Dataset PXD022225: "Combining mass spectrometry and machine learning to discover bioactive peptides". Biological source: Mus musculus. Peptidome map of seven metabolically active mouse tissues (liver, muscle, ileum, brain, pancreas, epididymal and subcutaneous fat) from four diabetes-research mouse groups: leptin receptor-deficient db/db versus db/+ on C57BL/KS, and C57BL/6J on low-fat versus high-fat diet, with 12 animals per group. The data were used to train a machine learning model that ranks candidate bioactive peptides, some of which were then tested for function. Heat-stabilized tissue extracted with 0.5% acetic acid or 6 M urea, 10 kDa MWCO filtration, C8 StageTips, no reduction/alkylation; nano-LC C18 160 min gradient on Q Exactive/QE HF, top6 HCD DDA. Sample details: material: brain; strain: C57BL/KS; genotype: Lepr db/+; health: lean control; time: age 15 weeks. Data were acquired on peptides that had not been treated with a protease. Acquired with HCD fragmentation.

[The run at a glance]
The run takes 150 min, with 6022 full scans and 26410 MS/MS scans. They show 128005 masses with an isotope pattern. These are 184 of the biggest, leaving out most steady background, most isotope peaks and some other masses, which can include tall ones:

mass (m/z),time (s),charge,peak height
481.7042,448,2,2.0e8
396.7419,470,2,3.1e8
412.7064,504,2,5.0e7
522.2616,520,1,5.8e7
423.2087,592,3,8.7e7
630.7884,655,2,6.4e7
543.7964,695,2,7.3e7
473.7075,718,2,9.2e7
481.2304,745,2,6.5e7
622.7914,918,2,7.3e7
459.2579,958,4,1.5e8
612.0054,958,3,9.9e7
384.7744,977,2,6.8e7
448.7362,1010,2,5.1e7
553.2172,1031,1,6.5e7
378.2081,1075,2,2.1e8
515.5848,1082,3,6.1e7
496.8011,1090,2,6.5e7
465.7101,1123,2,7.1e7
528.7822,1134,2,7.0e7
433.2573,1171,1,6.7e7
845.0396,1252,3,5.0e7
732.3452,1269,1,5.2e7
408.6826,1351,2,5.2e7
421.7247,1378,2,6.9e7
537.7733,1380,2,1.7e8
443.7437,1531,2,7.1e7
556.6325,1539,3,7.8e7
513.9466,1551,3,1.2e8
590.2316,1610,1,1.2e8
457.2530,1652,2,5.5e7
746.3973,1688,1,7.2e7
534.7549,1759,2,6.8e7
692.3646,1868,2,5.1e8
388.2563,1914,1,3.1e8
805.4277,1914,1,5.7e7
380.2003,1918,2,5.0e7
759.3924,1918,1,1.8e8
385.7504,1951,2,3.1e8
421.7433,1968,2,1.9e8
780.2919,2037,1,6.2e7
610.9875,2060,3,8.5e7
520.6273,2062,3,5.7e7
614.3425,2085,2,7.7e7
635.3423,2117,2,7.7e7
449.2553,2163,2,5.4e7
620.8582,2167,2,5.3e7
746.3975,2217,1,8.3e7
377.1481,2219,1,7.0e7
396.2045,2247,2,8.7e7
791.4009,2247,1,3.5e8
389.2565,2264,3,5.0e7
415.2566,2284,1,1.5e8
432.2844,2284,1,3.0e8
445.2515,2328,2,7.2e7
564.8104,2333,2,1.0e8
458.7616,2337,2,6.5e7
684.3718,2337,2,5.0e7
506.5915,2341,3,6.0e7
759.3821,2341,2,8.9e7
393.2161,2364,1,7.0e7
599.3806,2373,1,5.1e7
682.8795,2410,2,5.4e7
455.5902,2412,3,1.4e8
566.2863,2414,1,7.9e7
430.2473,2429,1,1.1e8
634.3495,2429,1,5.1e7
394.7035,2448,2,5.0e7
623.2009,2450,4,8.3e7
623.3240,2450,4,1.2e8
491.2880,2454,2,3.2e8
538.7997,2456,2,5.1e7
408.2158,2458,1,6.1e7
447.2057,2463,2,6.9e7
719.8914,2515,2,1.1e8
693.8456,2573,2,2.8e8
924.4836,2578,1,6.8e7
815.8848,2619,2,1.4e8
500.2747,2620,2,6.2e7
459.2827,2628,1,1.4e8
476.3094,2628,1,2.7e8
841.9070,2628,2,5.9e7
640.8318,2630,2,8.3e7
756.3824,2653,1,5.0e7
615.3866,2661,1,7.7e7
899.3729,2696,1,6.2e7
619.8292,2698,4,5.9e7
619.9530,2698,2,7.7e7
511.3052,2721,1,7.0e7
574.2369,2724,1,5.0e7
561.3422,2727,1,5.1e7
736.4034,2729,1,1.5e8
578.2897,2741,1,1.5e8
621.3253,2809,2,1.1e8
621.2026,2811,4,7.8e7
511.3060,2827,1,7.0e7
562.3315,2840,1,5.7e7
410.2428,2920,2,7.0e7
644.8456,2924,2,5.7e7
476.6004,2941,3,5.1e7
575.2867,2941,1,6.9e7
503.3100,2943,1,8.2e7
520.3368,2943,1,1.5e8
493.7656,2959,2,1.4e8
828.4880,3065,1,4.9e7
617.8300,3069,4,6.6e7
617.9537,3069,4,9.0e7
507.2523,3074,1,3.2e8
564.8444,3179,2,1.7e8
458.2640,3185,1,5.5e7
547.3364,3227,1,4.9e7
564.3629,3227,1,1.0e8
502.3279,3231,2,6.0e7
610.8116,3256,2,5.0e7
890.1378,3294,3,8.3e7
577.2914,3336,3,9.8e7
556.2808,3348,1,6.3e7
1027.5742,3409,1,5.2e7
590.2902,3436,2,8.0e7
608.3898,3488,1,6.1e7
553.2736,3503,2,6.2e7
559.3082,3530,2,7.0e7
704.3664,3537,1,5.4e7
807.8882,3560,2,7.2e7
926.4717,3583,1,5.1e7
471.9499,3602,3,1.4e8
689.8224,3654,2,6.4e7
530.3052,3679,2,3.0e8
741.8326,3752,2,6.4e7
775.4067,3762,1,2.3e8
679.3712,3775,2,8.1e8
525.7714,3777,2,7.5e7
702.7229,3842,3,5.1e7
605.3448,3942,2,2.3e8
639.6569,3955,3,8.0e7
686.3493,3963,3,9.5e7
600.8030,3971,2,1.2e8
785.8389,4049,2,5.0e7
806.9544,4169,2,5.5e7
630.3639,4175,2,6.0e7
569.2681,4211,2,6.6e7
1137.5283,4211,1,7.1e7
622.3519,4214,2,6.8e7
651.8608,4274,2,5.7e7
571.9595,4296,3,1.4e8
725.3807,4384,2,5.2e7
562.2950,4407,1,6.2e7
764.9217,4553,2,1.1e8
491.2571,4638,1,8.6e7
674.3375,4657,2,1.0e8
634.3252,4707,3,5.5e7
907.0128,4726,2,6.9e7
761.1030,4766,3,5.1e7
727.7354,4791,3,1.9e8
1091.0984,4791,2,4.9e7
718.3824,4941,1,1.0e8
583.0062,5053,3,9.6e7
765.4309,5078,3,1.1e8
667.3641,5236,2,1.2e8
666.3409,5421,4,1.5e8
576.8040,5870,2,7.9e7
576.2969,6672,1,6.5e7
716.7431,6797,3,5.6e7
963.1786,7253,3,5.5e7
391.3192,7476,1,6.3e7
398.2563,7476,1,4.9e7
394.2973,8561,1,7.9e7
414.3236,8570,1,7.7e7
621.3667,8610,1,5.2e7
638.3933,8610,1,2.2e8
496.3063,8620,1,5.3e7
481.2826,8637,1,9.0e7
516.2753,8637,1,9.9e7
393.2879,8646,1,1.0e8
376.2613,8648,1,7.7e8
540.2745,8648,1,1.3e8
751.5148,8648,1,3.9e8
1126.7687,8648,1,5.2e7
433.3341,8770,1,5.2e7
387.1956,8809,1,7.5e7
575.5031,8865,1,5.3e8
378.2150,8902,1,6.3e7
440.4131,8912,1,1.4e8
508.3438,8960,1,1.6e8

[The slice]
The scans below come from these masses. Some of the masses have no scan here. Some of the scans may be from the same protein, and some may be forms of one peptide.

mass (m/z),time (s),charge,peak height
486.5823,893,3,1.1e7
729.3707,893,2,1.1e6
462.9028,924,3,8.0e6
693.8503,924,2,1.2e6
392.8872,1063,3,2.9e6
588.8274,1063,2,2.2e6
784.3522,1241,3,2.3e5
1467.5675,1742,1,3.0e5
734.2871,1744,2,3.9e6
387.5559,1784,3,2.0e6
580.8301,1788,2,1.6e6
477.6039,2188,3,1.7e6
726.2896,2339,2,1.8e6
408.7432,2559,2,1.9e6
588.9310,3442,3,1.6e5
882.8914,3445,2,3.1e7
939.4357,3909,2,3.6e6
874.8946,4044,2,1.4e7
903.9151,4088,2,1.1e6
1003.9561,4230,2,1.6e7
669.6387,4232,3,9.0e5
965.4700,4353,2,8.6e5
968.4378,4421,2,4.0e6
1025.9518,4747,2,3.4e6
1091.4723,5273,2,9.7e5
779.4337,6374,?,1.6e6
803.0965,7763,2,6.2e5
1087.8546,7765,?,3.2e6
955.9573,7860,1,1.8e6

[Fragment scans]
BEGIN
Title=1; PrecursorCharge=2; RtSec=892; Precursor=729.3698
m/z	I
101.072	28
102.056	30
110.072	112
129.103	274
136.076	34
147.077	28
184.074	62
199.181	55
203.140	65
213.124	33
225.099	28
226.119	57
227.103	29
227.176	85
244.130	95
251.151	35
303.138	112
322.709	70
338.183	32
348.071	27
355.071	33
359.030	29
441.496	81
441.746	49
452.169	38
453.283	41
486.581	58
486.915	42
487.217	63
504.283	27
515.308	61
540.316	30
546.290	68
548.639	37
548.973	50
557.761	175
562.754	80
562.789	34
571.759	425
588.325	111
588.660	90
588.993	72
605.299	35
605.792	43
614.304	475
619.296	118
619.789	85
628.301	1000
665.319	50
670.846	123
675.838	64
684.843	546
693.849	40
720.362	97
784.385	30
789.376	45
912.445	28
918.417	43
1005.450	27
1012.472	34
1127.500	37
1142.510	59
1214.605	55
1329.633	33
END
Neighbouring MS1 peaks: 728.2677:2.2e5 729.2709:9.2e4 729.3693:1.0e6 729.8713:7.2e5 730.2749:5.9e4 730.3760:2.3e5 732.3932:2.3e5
Possible peptides:
* KDSSKQDESHLLA | very high
Peak identities: y(2) = 203.140, y(4) = 453.283, y(5) = 540.316, y(7) = 784.385, y(8) = 912.445, y(11) = 1214.605, y(12) = 1329.633, y(12) 2+ = 665.319, b(2) = 244.130, b(5) = 546.290, b(7) = 789.376, b(8) = 918.417, b(9) = 1005.450, b(10) = 1142.510, b(10) 2+ = 571.759, b(11) 2+ = 628.301, b(12) 2+ = 684.843, b(2)-H2O = 226.119, b(2)-NH3 = 227.103, b(10)-H2O 2+ = 562.754, b(11)-H2O 2+ = 619.296, b(11)-NH3 2+ = 619.789, b(12)-H2O 2+ = 675.838, parent-H2O 2+ = 720.362, LL-CO internal = 199.181, SH internal = 225.099, LL internal = 227.176, HL internal = 251.151, SHL internal = 338.183, immonium Q = 101.072, immonium E = 102.056, immonium H = 110.072

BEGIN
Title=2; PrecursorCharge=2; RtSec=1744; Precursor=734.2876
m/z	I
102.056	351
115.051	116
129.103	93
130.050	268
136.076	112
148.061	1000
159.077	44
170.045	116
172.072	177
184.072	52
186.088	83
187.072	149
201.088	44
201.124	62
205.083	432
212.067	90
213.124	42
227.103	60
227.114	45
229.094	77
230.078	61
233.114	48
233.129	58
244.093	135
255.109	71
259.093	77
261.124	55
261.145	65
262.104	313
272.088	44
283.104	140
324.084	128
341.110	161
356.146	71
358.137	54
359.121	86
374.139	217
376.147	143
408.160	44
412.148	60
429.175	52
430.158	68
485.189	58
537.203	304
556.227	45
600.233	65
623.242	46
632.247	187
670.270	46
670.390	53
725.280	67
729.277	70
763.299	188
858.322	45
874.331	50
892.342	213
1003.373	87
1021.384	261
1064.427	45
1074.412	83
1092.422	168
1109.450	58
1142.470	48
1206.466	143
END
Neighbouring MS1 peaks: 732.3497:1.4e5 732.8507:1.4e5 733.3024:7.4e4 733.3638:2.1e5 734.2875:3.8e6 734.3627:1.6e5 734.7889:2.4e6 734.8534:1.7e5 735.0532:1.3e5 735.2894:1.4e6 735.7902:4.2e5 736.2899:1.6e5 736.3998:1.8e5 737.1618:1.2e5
Possible peptides:
* YPM[+15.9949]EPEEEANGGE | high
Peak identities: y(1) = 148.061, y(2) = 205.083, y(3) = 262.104, y(4) = 376.147, b(2) = 261.124, b(3) = 408.160, b(4) = 537.203, b(6) = 763.299, b(7) = 892.342, b(8) = 1021.384, b(9) = 1092.422, b(10) = 1206.466, y(1)-H2O = 130.050, y(2)-H2O = 187.072, y(3)-H2O = 244.093, y(4)-H2O = 358.137, y(4)-NH3 = 359.121, y(5)-H2O = 429.175, y(5)-NH3 = 430.158, b(7)-H2O = 874.331, b(8)-H2O = 1003.373, b(9)-H2O = 1074.412, b(10)-CH4SO = 1142.470, a(2) = 233.129, a(9) = 1064.427, parent-H2O 2+ = 725.280, GG internal = 115.051, NG internal = 172.072, AN internal = 186.088, EA internal = 201.088, EP internal = 227.103, NGG internal = 229.094, EE internal = 259.093, EPE internal = 356.146, PM[+15.9949]E internal = 374.139, EPEE internal = 485.189, PEEEA internal = 556.227, PM[+15.9949]EPE internal = 600.233, PEEEAN internal = 670.270, PM[+15.9949]EPEE internal = 729.277, immonium E = 102.056, immonium Y = 136.076

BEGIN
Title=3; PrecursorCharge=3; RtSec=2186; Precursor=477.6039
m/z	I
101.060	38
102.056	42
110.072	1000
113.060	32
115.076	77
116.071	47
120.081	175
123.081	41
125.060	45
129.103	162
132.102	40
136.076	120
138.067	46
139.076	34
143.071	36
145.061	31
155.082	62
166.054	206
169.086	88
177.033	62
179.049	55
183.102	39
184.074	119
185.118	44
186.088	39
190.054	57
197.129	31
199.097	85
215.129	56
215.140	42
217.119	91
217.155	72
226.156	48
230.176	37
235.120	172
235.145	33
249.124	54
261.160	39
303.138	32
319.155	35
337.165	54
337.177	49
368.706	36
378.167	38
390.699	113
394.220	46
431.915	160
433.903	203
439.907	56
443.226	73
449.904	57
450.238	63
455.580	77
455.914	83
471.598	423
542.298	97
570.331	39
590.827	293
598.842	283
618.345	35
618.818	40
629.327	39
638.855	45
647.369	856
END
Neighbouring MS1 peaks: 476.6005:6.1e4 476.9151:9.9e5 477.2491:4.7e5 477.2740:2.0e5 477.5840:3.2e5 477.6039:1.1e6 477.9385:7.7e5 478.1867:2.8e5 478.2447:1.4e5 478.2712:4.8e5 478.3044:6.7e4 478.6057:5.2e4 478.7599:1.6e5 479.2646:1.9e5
Possible peptides:
* HPGLNPLERERL | moderate
Peak identities: y(1) = 132.102, y(9) 2+ = 570.331, y(10) 2+ = 598.842, y(11) 2+ = 647.369, y(11) 3+ = 431.915, b(2) = 235.120, y(11)-NH3 2+ = 638.855, parent-H2O 3+ = 471.598, PG internal = 155.082, immonium E = 102.056, immonium H = 110.072

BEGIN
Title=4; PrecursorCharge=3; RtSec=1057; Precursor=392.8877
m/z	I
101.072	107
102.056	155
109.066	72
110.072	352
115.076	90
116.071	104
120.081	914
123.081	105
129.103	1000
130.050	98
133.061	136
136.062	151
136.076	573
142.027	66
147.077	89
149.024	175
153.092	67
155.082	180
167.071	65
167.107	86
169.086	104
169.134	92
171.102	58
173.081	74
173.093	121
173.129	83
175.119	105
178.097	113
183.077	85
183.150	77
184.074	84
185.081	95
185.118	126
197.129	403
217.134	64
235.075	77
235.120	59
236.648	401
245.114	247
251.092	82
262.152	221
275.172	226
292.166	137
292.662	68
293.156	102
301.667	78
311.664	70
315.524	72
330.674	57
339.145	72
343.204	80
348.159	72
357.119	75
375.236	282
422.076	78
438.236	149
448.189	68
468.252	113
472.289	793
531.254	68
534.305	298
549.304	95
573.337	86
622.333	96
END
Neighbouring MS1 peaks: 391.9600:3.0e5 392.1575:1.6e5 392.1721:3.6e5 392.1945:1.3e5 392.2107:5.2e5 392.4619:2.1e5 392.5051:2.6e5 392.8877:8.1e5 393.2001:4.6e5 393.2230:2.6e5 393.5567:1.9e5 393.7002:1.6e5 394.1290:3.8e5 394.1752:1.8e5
Possible peptides:
* M[+15.9949]SLKQTPLSR | very high
Peak identities: y(1) = 175.119, y(2) = 262.152, y(3) = 375.236, y(4) = 472.289, y(4) 2+ = 236.648, y(5) = 573.337, b(2) = 235.075, b(3) = 348.159, immonium Q = 101.072

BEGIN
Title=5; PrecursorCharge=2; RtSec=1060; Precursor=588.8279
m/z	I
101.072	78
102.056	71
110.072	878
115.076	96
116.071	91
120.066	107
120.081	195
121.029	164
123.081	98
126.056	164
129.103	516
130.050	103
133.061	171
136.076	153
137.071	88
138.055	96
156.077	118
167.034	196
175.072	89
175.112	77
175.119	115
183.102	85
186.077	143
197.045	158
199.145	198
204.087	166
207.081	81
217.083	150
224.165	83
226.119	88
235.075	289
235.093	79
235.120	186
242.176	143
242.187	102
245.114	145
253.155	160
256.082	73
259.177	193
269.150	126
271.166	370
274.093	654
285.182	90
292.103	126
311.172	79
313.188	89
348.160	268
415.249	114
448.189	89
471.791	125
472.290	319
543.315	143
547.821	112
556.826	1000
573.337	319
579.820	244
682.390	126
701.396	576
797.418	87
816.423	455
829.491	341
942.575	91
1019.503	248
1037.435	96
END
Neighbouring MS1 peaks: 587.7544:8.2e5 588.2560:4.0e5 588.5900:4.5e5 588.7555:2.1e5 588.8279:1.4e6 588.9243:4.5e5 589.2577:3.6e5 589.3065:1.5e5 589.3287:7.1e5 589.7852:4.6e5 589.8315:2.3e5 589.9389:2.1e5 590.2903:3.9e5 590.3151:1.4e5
The same neutral mass as scan 4, at another charge and at about the same time. Recurring here: scan 4's b(2), b(3), y(1), y(4) and y(5).
Possible peptides:
* M[+15.9949]SLKQTPLSR | very high
Peak identities: y(1) = 175.119, y(4) = 472.290, y(5) = 573.337, y(6) = 701.396, y(7) = 829.491, y(7) 2+ = 415.249, y(8) = 942.575, y(8) 2+ = 471.791, b(2) = 235.075, b(3) = 348.160, a(2) = 207.081, parent-CH4SO 2+ = 556.826, parent-H2O 2+ = 579.820, immonium Q = 101.072

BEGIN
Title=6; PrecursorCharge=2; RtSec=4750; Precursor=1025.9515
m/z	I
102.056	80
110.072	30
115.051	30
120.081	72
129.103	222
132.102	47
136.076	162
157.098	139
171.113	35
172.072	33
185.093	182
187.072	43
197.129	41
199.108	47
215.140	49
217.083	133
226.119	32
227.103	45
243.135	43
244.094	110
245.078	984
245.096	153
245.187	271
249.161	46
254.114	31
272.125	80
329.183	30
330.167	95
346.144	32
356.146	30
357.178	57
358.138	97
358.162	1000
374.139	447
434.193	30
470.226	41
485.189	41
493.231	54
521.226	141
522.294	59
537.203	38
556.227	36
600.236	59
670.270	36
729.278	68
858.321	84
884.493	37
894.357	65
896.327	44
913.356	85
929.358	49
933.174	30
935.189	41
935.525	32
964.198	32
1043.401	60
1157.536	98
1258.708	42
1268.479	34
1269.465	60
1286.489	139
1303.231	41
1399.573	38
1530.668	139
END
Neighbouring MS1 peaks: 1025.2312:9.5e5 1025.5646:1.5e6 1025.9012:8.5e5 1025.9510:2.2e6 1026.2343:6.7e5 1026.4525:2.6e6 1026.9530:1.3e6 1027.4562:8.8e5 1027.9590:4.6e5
Possible peptides:
* DELYPM[+15.9949]EPEEEANGGEIL | high
Peak identities: y(1) = 132.102, y(2) = 245.187, y(11) = 1157.536, y(14) = 1530.668, b(2) = 245.078, b(3) = 358.162, b(4) = 521.226, b(7) = 894.357, a(2) = 217.083, a(3) = 330.167, a(4) = 493.231, GG internal = 115.051, NG internal = 172.072, GE internal = 187.072, EP-CO internal = 199.108, EL-CO internal = 215.140, EP internal = 227.103, EL internal = 243.135, GGE internal = 244.094, PM[+15.9949] internal = 245.096, EPE internal = 356.146, GGEI internal = 357.178, NGGE internal = 358.138, PM[+15.9949]E internal = 374.139, EPEE internal = 485.189, YPM[+15.9949]E internal = 537.203, PEEEA internal = 556.227, PM[+15.9949]EPE internal = 600.236, PEEEAN internal = 670.270, PM[+15.9949]EPEE internal = 729.278, immonium E = 102.056, immonium Y = 136.076

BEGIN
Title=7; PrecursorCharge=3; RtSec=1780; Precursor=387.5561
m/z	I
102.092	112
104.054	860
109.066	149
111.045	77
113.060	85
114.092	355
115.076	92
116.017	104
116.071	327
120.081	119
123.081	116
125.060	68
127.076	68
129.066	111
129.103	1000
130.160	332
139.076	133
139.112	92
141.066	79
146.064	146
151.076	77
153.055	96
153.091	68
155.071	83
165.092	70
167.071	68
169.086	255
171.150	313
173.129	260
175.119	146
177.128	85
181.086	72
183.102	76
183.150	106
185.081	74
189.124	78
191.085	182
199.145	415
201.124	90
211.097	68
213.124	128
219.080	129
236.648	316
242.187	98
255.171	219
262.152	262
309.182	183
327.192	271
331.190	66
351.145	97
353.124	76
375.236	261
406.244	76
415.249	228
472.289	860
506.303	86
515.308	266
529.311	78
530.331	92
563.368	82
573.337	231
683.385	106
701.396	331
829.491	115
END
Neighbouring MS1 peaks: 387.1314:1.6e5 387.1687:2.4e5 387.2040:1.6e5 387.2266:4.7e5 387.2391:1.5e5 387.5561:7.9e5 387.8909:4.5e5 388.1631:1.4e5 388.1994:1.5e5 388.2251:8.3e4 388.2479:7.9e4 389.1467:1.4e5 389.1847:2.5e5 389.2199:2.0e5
Compared with scan 5, this peptide measures about 15.99 Da lighter. The peaks in common include that scan's y(1), y(4), y(5), y(6), y(7) and y(7) 2+. Shifted by that mass: that scan's b(2) to 219.080.
Possible peptides:
* MSLKQTPLSR | very high
Peak identities: y(1) = 175.119, y(2) = 262.152, y(3) = 375.236, y(4) = 472.289, y(4) 2+ = 236.648, y(5) = 573.337, y(6) = 701.396, y(7) = 829.491, y(7) 2+ = 415.249, y(9) 2+ = 515.308, b(2) = 219.080, y(6)-H2O = 683.385, y(7)-H2O 2+ = 406.244, y(9)-H2O 2+ = 506.303, a(2) = 191.085, immonium M = 104.054

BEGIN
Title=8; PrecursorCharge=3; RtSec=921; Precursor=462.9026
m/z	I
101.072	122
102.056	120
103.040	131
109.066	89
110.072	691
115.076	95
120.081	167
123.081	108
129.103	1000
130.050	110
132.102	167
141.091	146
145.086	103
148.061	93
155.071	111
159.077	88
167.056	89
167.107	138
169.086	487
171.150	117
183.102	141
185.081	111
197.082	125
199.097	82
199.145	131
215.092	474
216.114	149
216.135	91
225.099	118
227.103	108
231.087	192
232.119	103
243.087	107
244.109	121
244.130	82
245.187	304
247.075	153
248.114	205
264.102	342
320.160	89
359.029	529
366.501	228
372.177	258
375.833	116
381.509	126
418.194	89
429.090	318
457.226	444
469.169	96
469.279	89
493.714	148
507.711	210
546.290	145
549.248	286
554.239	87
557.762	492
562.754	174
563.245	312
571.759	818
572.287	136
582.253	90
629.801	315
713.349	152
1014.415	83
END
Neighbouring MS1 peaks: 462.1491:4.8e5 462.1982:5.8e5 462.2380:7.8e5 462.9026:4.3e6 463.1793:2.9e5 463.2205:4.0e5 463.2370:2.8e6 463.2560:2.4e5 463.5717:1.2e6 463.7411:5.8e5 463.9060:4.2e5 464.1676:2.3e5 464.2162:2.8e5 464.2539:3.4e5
Against scan 1, this peptide measures about 71.04 Da lighter. Shared peaks include that scan's b(2), b(5) and b(10) 2+. Moved by the same mass, divided by the ion's charge: that scan's y(2) to 132.102 (y(1) here), y(5) to 469.279 (y(4) here), y(7) to 713.349 (y(6) here), y(12) 2+ to 629.801 (y(11) 2+ here).
Possible peptides:
* KDSSKQDESHLL | very high
Peak identities: y(1) = 132.102, y(2) = 245.187, y(4) = 469.279, y(6) = 713.349, y(10) 2+ = 572.287, y(11) 2+ = 629.801, b(2) = 244.130, b(4) = 418.194, b(5) = 546.290, b(10) 2+ = 571.759, b(2)-NH3 = 227.103, b(10)-H2O 2+ = 562.754, b(10)-NH3 2+ = 563.245, a(2) = 216.135, parent-NH3 3+ = 457.226, DESH internal = 469.169, immonium Q = 101.072, immonium E = 102.056, immonium H = 110.072

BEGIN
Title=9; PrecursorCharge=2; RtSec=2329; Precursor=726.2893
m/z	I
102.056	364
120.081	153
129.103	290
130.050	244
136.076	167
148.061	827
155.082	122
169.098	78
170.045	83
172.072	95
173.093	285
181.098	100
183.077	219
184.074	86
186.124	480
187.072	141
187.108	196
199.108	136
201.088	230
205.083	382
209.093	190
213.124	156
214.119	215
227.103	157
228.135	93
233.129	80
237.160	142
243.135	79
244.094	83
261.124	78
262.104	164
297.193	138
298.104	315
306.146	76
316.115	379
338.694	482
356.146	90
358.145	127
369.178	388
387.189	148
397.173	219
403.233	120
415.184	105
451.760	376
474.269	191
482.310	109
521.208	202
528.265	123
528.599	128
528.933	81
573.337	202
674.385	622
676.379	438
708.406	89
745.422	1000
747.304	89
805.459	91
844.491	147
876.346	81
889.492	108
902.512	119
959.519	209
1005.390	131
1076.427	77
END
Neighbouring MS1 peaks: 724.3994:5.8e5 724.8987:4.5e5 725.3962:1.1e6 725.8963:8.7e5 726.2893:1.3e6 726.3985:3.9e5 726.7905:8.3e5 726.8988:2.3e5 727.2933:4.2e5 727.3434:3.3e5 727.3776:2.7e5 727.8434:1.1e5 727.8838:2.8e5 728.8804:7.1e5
Compared with scan 2, the neutral mass is about 16.00 Da lighter. Shared peaks include that scan's b(2), y(1), y(2) and y(3). Moved by the same mass: scan 2's b(4) to 521.208, b(6) to 747.304, b(7) to 876.346, b(8) to 1005.390, b(9) to 1076.427.
Possible peptides:
* YPMEPEEEANGGE | very high
Peak identities: y(1) = 148.061, y(2) = 205.083, y(3) = 262.104, b(2) = 261.124, b(4) = 521.208, b(6) = 747.304, b(7) = 876.346, b(8) = 1005.390, b(9) = 1076.427, y(1)-H2O = 130.050, y(2)-H2O = 187.072, y(3)-H2O = 244.094, a(2) = 233.129, EPE internal = 356.146, PME internal = 358.145, immonium E = 102.056, immonium Y = 136.076

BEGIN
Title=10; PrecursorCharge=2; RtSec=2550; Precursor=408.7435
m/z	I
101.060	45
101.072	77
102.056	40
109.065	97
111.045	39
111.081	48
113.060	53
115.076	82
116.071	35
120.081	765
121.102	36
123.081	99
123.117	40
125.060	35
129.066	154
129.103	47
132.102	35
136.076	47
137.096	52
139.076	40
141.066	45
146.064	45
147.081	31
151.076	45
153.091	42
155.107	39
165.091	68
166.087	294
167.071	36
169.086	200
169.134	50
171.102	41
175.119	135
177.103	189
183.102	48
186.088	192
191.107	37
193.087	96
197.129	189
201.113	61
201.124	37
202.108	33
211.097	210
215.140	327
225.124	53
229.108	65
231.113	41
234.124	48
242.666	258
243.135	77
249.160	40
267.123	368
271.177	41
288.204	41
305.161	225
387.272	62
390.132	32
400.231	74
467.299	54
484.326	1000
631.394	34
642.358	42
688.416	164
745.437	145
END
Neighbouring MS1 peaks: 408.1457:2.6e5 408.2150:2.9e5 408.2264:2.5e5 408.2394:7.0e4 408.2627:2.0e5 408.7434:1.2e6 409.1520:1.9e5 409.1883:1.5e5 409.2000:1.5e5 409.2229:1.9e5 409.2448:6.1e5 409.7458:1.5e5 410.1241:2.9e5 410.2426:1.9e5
Possible peptides:
* AGGFPVLR | very high
Peak identities: y(1) = 175.119, y(2) = 288.204, y(3) = 387.272, y(4) = 484.326, y(4) 2+ = 242.666, y(5) = 631.394, y(6) = 688.416, y(7) = 745.437, b(2) = 129.066, b(3) = 186.088, b(7) = 642.358, y(2)-NH3 = 271.177, y(4)-NH3 = 467.299, a(2) = 101.072, parent-NH3 2+ = 400.231, PV-CO internal = 169.134, PV internal = 197.129, immonium F = 120.081

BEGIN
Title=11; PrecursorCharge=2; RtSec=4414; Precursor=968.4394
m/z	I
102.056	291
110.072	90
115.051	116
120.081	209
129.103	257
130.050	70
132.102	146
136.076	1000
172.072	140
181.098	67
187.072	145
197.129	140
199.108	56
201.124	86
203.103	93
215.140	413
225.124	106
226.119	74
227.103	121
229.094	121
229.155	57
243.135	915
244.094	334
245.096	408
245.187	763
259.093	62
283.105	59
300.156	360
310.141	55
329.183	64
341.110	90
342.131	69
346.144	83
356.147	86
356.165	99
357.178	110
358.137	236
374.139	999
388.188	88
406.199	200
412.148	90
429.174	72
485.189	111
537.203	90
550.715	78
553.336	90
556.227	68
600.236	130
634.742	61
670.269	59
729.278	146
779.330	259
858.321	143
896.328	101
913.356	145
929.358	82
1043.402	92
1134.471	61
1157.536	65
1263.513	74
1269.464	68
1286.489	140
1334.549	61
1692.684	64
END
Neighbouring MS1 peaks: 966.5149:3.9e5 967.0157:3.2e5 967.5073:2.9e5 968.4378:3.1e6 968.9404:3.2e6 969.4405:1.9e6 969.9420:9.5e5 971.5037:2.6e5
Against scan 6, this peptide measures about 115.02 Da lighter. Recurring here: that scan's y(1), y(2) and y(11). Moved by the same mass: that scan's b(3) to 243.135 (b(2) here), b(4) to 406.199 (b(3) here), b(7) to 779.330 (b(6) here).
Possible peptides:
* ELYPM[+15.9949]EPEEEANGGEIL | very high
Peak identities: y(1) = 132.102, y(2) = 245.187, y(11) = 1157.536, b(2) = 243.135, b(3) = 406.199, b(6) = 779.330, b(9) = 1134.471, b(10) = 1263.513, b(11) = 1334.549, b(2)-H2O = 225.124, b(3)-H2O = 388.188, a(1) = 102.056, a(2) = 215.140, NGG internal = 229.094, GGE internal = 244.094, GEI internal = 300.156, EPE internal = 356.147, GGEI internal = 357.178, NGGE internal = 358.137, PM[+15.9949]E internal = 374.139, EPEE internal = 485.189, YPM[+15.9949]E internal = 537.203, PEEEA internal = 556.227, PM[+15.9949]EPE internal = 600.236, PEEEAN internal = 670.269, PM[+15.9949]EPEE internal = 729.278, immonium Y = 136.076

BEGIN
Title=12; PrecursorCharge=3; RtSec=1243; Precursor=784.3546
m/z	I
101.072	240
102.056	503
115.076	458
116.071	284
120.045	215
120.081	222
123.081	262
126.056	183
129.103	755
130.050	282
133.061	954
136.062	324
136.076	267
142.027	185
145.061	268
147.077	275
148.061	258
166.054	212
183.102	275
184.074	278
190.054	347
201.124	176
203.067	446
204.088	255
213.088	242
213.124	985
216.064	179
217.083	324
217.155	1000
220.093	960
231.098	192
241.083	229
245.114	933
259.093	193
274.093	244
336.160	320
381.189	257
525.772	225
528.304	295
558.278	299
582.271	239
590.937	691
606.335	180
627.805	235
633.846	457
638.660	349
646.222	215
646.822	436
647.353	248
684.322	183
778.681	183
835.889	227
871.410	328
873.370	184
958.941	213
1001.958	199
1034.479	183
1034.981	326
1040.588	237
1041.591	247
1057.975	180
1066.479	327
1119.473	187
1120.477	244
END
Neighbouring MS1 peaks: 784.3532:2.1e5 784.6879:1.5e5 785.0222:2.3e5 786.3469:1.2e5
Possible peptides:
* [+42.0106]-M[+15.9949]DFQHRPGGKTGSGGVASSSESN | high
Peak identities: y(1) = 133.061, y(2) = 220.093, b(1) = 190.054, b(6) = 873.370, b(16) 2+ = 835.889, b(17) 2+ = 871.410, b(20) 2+ = 1001.958, b(21) 2+ = 1066.479, y(2)-NH3 = 203.067, b(2)-CH4SO = 241.083, b(21)-NH3 2+ = 1057.975, parent-NH3 3+ = 778.681, immonium Q = 101.072, immonium E = 102.056, immonium F = 120.081

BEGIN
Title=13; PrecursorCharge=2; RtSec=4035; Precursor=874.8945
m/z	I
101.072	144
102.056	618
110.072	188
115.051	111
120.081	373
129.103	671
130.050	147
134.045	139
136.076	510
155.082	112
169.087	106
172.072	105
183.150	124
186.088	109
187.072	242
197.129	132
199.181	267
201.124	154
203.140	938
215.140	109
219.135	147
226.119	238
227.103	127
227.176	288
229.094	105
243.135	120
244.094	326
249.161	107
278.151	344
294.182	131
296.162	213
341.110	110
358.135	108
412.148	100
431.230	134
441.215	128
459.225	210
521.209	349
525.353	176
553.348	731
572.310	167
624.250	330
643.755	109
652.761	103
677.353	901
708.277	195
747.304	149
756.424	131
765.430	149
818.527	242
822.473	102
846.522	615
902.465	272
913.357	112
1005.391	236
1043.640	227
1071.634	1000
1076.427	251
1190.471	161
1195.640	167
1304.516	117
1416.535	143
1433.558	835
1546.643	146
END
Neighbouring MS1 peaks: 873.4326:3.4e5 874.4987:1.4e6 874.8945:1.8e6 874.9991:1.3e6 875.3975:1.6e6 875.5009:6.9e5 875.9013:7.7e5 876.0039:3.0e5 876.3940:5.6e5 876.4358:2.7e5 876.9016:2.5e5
Relative to scan 9, the neutral mass is about 297.21 Da heavier. Recurring here: that scan's b(4), b(6), b(8) and b(9).
Possible peptides:
* YPMEPEEEANGGEILA | very high
Peak identities: y(2) = 203.140, b(4) = 521.209, b(6) = 747.304, b(8) = 1005.391, b(9) = 1076.427, b(10) = 1190.471, b(12) = 1304.516, b(13) = 1433.558, b(14) = 1546.643, b(13)-NH3 = 1416.535, NGG internal = 229.094, GGE internal = 244.094, NGGE internal = 358.135, immonium E = 102.056, immonium Y = 136.076

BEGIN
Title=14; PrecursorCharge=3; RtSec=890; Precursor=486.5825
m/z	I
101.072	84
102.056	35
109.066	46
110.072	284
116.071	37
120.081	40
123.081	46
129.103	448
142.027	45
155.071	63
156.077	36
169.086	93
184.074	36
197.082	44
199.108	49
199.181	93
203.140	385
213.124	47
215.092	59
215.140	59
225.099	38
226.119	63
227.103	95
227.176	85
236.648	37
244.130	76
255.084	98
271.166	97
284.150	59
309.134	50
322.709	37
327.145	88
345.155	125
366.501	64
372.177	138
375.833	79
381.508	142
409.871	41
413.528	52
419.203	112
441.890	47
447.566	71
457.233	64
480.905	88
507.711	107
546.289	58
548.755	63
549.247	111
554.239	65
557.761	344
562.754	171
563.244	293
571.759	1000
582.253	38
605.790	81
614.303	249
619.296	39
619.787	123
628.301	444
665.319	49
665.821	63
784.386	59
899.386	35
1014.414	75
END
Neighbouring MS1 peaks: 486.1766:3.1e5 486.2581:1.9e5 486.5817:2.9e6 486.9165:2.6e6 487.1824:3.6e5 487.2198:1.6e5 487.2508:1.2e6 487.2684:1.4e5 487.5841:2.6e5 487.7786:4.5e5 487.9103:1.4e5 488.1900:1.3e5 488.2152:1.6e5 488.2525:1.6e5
The same neutral mass as scan 1, at another charge and at about the same time. The peaks in common include scan 1's b(2), b(5), b(10) 2+, b(11) 2+, y(2), y(7) and y(12) 2+.
Possible peptides:
* KDSSKQDESHLLA | very high
Peak identities: y(2) = 203.140, y(7) = 784.386, y(12) 2+ = 665.319, b(2) = 244.130, b(5) = 546.289, b(10) 2+ = 571.759, b(11) 2+ = 628.301, b(2)-H2O = 226.119, b(2)-NH3 = 227.103, b(10)-H2O 2+ = 562.754, b(10)-NH3 2+ = 563.244, b(11)-H2O 2+ = 619.296, b(11)-NH3 2+ = 619.787, parent-NH3 3+ = 480.905, LL-CO internal = 199.181, SH internal = 225.099, LL internal = 227.176, immonium Q = 101.072, immonium E = 102.056, immonium H = 110.072, y(12) 2+ iso1 = 665.821

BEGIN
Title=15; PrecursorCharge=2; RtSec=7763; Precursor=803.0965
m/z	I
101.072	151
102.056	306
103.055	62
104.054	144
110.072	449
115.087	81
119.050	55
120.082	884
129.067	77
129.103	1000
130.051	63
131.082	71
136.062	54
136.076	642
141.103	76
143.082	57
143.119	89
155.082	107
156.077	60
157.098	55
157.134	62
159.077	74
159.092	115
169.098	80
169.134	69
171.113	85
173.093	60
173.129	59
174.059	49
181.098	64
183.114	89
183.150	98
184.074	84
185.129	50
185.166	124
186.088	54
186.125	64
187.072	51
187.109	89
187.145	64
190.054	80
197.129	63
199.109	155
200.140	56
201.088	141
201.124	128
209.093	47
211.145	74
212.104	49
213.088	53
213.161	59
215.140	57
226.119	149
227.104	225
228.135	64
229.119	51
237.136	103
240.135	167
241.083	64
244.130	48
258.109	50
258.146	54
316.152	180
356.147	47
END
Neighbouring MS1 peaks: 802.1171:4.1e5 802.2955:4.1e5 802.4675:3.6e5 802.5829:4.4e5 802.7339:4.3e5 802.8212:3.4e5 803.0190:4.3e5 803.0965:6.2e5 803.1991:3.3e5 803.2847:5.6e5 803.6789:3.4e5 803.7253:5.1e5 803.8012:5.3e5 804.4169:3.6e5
Possible peptides: no confident match

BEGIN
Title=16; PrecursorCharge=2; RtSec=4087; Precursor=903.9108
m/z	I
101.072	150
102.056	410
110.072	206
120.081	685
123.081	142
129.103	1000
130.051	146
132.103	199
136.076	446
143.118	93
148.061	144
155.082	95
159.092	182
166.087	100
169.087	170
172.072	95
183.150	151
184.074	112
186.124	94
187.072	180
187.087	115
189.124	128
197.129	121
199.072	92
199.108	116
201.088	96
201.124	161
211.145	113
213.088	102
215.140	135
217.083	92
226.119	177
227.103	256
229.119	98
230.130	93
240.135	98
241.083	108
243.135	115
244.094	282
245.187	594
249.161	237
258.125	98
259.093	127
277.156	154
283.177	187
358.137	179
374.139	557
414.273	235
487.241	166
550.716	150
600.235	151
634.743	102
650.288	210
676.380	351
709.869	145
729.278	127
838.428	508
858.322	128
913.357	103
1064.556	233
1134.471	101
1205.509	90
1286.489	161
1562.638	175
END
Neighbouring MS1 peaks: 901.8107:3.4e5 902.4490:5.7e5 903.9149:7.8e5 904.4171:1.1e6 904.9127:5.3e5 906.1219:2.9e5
Compared with scan 11, the neutral mass is about 129.06 Da lighter. Recurring here: that scan's y(1) and y(2). Moved by the same mass: scan 11's b(6) to 650.288 (b(5) here), b(10) to 1134.471 (b(9) here), b(11) to 1205.509 (b(10) here).
Possible peptides:
* LYPM[+15.9949]EPEEEANGGEIL | high
Peak identities: y(1) = 132.103, y(2) = 245.187, b(2) = 277.156, b(5) = 650.288, b(9) = 1134.471, b(10) = 1205.509, b(14) = 1562.638, a(2) = 249.161, immonium E = 102.056, immonium Y = 136.076

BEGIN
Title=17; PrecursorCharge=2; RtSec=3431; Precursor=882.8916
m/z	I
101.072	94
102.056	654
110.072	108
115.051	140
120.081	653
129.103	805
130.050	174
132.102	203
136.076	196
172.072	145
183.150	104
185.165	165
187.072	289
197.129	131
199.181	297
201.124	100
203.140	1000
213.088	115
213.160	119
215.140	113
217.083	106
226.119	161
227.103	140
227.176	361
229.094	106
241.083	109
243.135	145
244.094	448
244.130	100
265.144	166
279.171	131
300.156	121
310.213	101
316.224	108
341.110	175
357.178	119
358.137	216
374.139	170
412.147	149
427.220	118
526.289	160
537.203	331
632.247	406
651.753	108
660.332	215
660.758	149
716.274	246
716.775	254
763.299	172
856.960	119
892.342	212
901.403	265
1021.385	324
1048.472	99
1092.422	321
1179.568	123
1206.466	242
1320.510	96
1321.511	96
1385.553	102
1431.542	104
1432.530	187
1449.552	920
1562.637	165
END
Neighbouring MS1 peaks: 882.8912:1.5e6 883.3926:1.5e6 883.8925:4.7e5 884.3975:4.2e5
Against scan 13, this peptide measures about 15.99 Da heavier. The peaks in common include that scan's y(2). Moved by the same mass: that scan's b(4) to 537.203, b(6) to 763.299, b(8) to 1021.385, b(9) to 1092.422, b(10) to 1206.466.
Possible peptides:
* YPM[+15.9949]EPEEEANGGEILA | very high
Peak identities: y(2) = 203.140, y(3) = 316.224, b(4) = 537.203, b(6) = 763.299, b(7) = 892.342, b(8) = 1021.385, b(9) = 1092.422, b(10) = 1206.466, b(12) = 1320.510, b(13) = 1449.552, b(14) = 1562.637, b(13)-CH4SO = 1385.553, b(13)-H2O = 1431.542, b(13)-NH3 = 1432.530, NGG internal = 229.094, GGE internal = 244.094, GEI internal = 300.156, GGEI internal = 357.178, NGGE internal = 358.137, PM[+15.9949]E internal = 374.139, immonium E = 102.056, immonium Y = 136.076, b(12) iso1 = 1321.511

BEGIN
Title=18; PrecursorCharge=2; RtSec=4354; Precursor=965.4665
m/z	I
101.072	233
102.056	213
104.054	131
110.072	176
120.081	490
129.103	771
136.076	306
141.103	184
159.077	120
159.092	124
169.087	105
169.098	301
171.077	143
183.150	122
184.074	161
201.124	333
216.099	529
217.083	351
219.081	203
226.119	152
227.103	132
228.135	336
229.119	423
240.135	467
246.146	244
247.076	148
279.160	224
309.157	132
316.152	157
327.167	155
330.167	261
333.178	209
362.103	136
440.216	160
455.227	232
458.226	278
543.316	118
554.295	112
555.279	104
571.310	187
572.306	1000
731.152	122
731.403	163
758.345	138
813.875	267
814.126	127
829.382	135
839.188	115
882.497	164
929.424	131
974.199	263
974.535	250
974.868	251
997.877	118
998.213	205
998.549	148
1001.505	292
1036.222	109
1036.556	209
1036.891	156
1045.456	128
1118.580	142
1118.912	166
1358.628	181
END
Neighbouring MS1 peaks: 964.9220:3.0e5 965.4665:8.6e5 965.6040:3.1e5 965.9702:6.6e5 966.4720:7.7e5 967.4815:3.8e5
Possible peptides:
* SEIAGIENDPGFGAPAASQV | high
Peak identities: y(2) = 246.146, y(3) = 333.178, y(6) = 572.306, y(11) = 1001.505, b(2) = 217.083, b(3) = 330.167, b(5) = 458.226, b(6) = 571.310, b(9) = 929.424, b(14) = 1358.628, y(2)-H2O = 228.135, y(2)-NH3 = 229.119, y(3)-NH3 = 316.152, y(6)-H2O = 554.295, y(6)-NH3 = 555.279, b(5)-H2O = 440.216, a(6) = 543.316, GAP internal = 226.119, APA internal = 240.135, PAAS internal = 327.167, PAASQ internal = 455.227, immonium Q = 101.072, immonium E = 102.056, immonium F = 120.081

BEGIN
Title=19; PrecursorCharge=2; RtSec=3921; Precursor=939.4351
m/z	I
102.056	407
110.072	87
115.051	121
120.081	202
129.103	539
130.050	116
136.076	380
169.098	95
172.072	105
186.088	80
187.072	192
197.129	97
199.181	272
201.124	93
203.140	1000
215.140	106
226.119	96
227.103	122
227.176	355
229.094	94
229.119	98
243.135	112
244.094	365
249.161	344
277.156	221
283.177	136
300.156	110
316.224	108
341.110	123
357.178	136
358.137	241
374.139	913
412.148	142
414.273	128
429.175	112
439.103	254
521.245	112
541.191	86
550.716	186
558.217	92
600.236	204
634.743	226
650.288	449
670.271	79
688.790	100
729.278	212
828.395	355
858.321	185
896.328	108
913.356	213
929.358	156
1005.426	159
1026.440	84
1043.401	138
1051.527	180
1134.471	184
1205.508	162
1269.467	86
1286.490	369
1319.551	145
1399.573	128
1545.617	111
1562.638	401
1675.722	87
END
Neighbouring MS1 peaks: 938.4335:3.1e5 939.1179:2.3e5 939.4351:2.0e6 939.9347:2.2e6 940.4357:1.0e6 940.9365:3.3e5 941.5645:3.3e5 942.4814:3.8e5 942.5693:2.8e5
Compared with scan 16, this peptide measures about 71.05 Da heavier. Shared peaks include that scan's b(2), b(5), b(9), b(10) and b(14).
Possible peptides:
* LYPM[+15.9949]EPEEEANGGEILA | very high
Peak identities: y(2) = 203.140, y(3) = 316.224, b(2) = 277.156, b(4) = 521.245, b(5) = 650.288, b(8) = 1005.426, b(9) = 1134.471, b(10) = 1205.508, b(11) = 1319.551, b(14) = 1562.638, b(15) = 1675.722, b(14)-NH3 = 1545.617, a(2) = 249.161, NGG internal = 229.094, GGE internal = 244.094, GEI internal = 300.156, GGEI internal = 357.178, NGGE internal = 358.137, PM[+15.9949]E internal = 374.139, PM[+15.9949]EPE internal = 600.236, PEEEAN internal = 670.271, PM[+15.9949]EPEE internal = 729.278, immonium E = 102.056, immonium Y = 136.076

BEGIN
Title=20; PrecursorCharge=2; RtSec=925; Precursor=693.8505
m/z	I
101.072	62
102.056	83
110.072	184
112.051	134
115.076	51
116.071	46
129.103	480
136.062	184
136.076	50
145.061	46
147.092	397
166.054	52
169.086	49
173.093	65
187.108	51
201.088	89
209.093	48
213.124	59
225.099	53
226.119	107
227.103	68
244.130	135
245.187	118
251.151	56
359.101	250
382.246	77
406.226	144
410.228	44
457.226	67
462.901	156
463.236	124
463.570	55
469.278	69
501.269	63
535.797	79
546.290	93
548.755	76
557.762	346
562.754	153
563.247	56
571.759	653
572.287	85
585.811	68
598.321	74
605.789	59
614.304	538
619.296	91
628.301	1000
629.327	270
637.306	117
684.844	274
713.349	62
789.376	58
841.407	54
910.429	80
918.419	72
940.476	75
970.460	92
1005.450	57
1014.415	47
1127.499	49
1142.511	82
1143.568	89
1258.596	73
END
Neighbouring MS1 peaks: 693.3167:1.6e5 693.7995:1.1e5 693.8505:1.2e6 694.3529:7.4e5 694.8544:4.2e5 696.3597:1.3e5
The same neutral mass as scan 8, at another charge and at about the same time. The peaks in common include that scan's b(2), b(5), b(10) 2+, y(2), y(4), y(6) and y(10) 2+.
Possible peptides:
* KDSSKQDESHLL | very high
Peak identities: y(2) = 245.187, y(3) = 382.246, y(4) = 469.278, y(5) = 598.321, y(6) = 713.349, y(7) = 841.407, y(10) = 1143.568, y(10) 2+ = 572.287, y(11) = 1258.596, b(2) = 244.130, b(5) = 546.290, b(7) = 789.376, b(8) = 918.419, b(9) = 1005.450, b(10) = 1142.511, b(10) 2+ = 571.759, b(11) 2+ = 628.301, b(2)-H2O = 226.119, b(2)-NH3 = 227.103, b(10)-H2O 2+ = 562.754, b(10)-NH3 2+ = 563.247, b(11)-H2O 2+ = 619.296, parent-H2O 2+ = 684.844, SH internal = 225.099, HL internal = 251.151, immonium Q = 101.072, immonium E = 102.056, immonium H = 110.072

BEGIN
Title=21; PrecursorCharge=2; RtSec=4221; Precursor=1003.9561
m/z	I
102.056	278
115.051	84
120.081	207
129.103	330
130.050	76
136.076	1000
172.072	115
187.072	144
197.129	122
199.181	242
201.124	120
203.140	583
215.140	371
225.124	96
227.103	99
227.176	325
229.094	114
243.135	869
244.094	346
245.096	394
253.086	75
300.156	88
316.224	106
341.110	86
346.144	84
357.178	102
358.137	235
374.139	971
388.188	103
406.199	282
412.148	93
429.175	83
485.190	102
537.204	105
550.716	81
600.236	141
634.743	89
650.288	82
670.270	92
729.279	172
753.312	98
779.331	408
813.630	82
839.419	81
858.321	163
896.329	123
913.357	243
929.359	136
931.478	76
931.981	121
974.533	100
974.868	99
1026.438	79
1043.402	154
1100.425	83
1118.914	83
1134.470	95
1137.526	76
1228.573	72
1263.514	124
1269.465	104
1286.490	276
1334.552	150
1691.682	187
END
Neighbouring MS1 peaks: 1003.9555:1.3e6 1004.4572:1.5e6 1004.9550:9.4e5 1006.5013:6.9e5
Against scan 11, this peptide measures about 71.03 Da heavier. Recurring here: scan 11's b(2), b(3), b(6), b(9), b(10) and b(11). Shifted by that mass: that scan's y(1) to 203.140 (y(2) here), y(2) to 316.224 (y(3) here), y(11) to 1228.573 (y(12) here).
Possible peptides:
* ELYPM[+15.9949]EPEEEANGGEILA | very high
Peak identities: y(2) = 203.140, y(3) = 316.224, y(12) = 1228.573, b(2) = 243.135, b(3) = 406.199, b(5) = 650.288, b(6) = 779.331, b(9) = 1134.470, b(10) = 1263.514, b(11) = 1334.552, b(15) = 1691.682, b(2)-H2O = 225.124, b(3)-H2O = 388.188, a(1) = 102.056, a(2) = 215.140, NGG internal = 229.094, GGE internal = 244.094, GEI internal = 300.156, GGEI internal = 357.178, NGGE internal = 358.137, PM[+15.9949]E internal = 374.139, EPEE internal = 485.190, YPM[+15.9949]E internal = 537.204, PM[+15.9949]EPE internal = 600.236, PEEEAN internal = 670.270, PM[+15.9949]EPEE internal = 729.279, immonium Y = 136.076

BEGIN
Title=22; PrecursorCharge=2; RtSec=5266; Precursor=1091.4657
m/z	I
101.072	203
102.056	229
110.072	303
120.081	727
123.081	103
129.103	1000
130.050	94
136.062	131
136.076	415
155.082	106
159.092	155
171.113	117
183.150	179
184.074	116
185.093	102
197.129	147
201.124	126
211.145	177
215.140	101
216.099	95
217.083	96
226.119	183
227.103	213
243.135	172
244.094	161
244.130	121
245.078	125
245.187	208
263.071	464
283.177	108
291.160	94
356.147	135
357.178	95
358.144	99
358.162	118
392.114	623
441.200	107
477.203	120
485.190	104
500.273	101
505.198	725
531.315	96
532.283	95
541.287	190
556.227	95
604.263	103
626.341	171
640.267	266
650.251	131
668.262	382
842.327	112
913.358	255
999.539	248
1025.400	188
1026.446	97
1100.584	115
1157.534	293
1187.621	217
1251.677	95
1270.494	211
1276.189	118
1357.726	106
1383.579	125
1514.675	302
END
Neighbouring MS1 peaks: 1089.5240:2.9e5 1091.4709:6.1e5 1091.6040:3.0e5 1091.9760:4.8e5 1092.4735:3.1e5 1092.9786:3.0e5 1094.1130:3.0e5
Relative to scan 6, the neutral mass is about 131.03 Da heavier. Recurring here: scan 6's y(2) and y(11). Shifted by that mass: scan 6's b(7) to 1025.400 (b(8) here).
Possible peptides:
* M[+15.9949]DELYPMEPEEEANGGEIL | high
Peak identities: y(2) = 245.187, y(11) = 1157.534, y(14) = 1514.675, b(2) = 263.071, b(3) = 392.114, b(4) = 505.198, b(5) = 668.262, b(8) = 1025.400, b(4)-CH4SO = 441.200, b(5)-CH4SO = 604.263, b(5)-H2O = 650.251, a(4) = 477.203, a(5) = 640.267, GGE internal = 244.094, EPE internal = 356.147, GGEI internal = 357.178, PME internal = 358.144, DEL internal = 358.162, EPEE internal = 485.190, PEEEA internal = 556.227, immonium E = 102.056, immonium Y = 136.076

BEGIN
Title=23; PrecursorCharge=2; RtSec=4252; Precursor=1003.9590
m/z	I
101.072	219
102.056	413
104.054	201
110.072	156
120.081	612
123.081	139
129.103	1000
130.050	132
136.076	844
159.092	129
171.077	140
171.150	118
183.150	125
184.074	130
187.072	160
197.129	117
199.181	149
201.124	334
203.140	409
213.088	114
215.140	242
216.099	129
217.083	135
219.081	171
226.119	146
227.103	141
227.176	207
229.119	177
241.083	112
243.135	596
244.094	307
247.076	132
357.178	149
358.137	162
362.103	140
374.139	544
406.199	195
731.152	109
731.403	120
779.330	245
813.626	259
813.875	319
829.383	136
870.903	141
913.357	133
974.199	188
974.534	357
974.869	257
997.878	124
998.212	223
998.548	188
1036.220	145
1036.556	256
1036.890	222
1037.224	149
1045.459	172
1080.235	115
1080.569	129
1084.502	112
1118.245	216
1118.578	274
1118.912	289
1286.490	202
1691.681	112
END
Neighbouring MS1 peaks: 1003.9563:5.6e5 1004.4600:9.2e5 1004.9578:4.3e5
Same precursor as scan 21. Recurring here: that scan's b(2), b(3), b(6), b(15) and y(2).
Possible peptides:
* ELYPM[+15.9949]EPEEEANGGEILA | high
Peak identities: y(2) = 203.140, b(2) = 243.135, b(3) = 406.199, b(6) = 779.330, b(15) = 1691.681, a(1) = 102.056, a(2) = 215.140, GGE internal = 244.094, GGEI internal = 357.178, NGGE internal = 358.137, PM[+15.9949]E internal = 374.139, immonium M = 104.054, immonium Y = 136.076

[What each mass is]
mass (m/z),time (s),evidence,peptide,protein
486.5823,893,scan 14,KDSSKQDESHLLA,Penk
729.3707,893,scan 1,KDSSKQDESHLLA,Penk
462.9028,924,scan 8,KDSSKQDESHLL,Penk
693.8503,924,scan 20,KDSSKQDESHLL,Penk
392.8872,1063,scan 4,M[+15.9949]SLKQTPLSR,Cltb
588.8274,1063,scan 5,M[+15.9949]SLKQTPLSR,Cltb
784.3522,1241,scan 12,[+42.0106]-M[+15.9949]DFQHRPGGKTGSGGVASSSESN,Sf3a2
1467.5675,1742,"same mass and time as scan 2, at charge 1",YPM[+15.9949]EPEEEANGGE,Penk
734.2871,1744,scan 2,YPM[+15.9949]EPEEEANGGE,Penk
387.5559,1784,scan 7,MSLKQTPLSR,Cltb
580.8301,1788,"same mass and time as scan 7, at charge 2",MSLKQTPLSR,Cltb
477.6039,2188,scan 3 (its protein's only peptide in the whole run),HPGLNPLERERL (uncertain),"Rere, if the peptide is right (rests on one peptide)"
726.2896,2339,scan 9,YPMEPEEEANGGE,Penk
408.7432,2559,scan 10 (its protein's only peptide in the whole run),AGGFPVLR,Wipf3 (rests on one peptide)
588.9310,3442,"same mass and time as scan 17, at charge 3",YPM[+15.9949]EPEEEANGGEILA,Penk
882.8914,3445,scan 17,YPM[+15.9949]EPEEEANGGEILA,Penk
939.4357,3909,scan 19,LYPM[+15.9949]EPEEEANGGEILA,Penk
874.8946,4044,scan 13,YPMEPEEEANGGEILA,Penk
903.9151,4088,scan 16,LYPM[+15.9949]EPEEEANGGEIL,Penk
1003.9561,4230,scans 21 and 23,ELYPM[+15.9949]EPEEEANGGEILA,Penk
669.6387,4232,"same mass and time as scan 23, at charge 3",ELYPM[+15.9949]EPEEEANGGEILA,Penk
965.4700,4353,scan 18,SEIAGIENDPGFGAPAASQV,Cltb
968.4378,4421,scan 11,ELYPM[+15.9949]EPEEEANGGEIL,Penk
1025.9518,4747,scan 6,DELYPM[+15.9949]EPEEEANGGEIL,Penk
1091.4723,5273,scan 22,M[+15.9949]DELYPMEPEEEANGGEIL,Penk
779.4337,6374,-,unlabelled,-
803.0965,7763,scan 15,unlabelled,-
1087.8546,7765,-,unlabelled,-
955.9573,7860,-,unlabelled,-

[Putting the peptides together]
- Scans 1, 2, 6, 8, 9, 11, 13, 14, 16, 17, 19, 20, 21, 22 and 23: 10 peptides of Proenkephalin-A (Penk, P22005). These scans cover residues 85-97 and 114-133 of its 268 residues.
- Scans 4, 5, 7 and 18: 2 peptides of Clathrin light chain B (Cltb, Q6IRU5). These scans cover residues 33-52 and 220-229 of its 229 residues.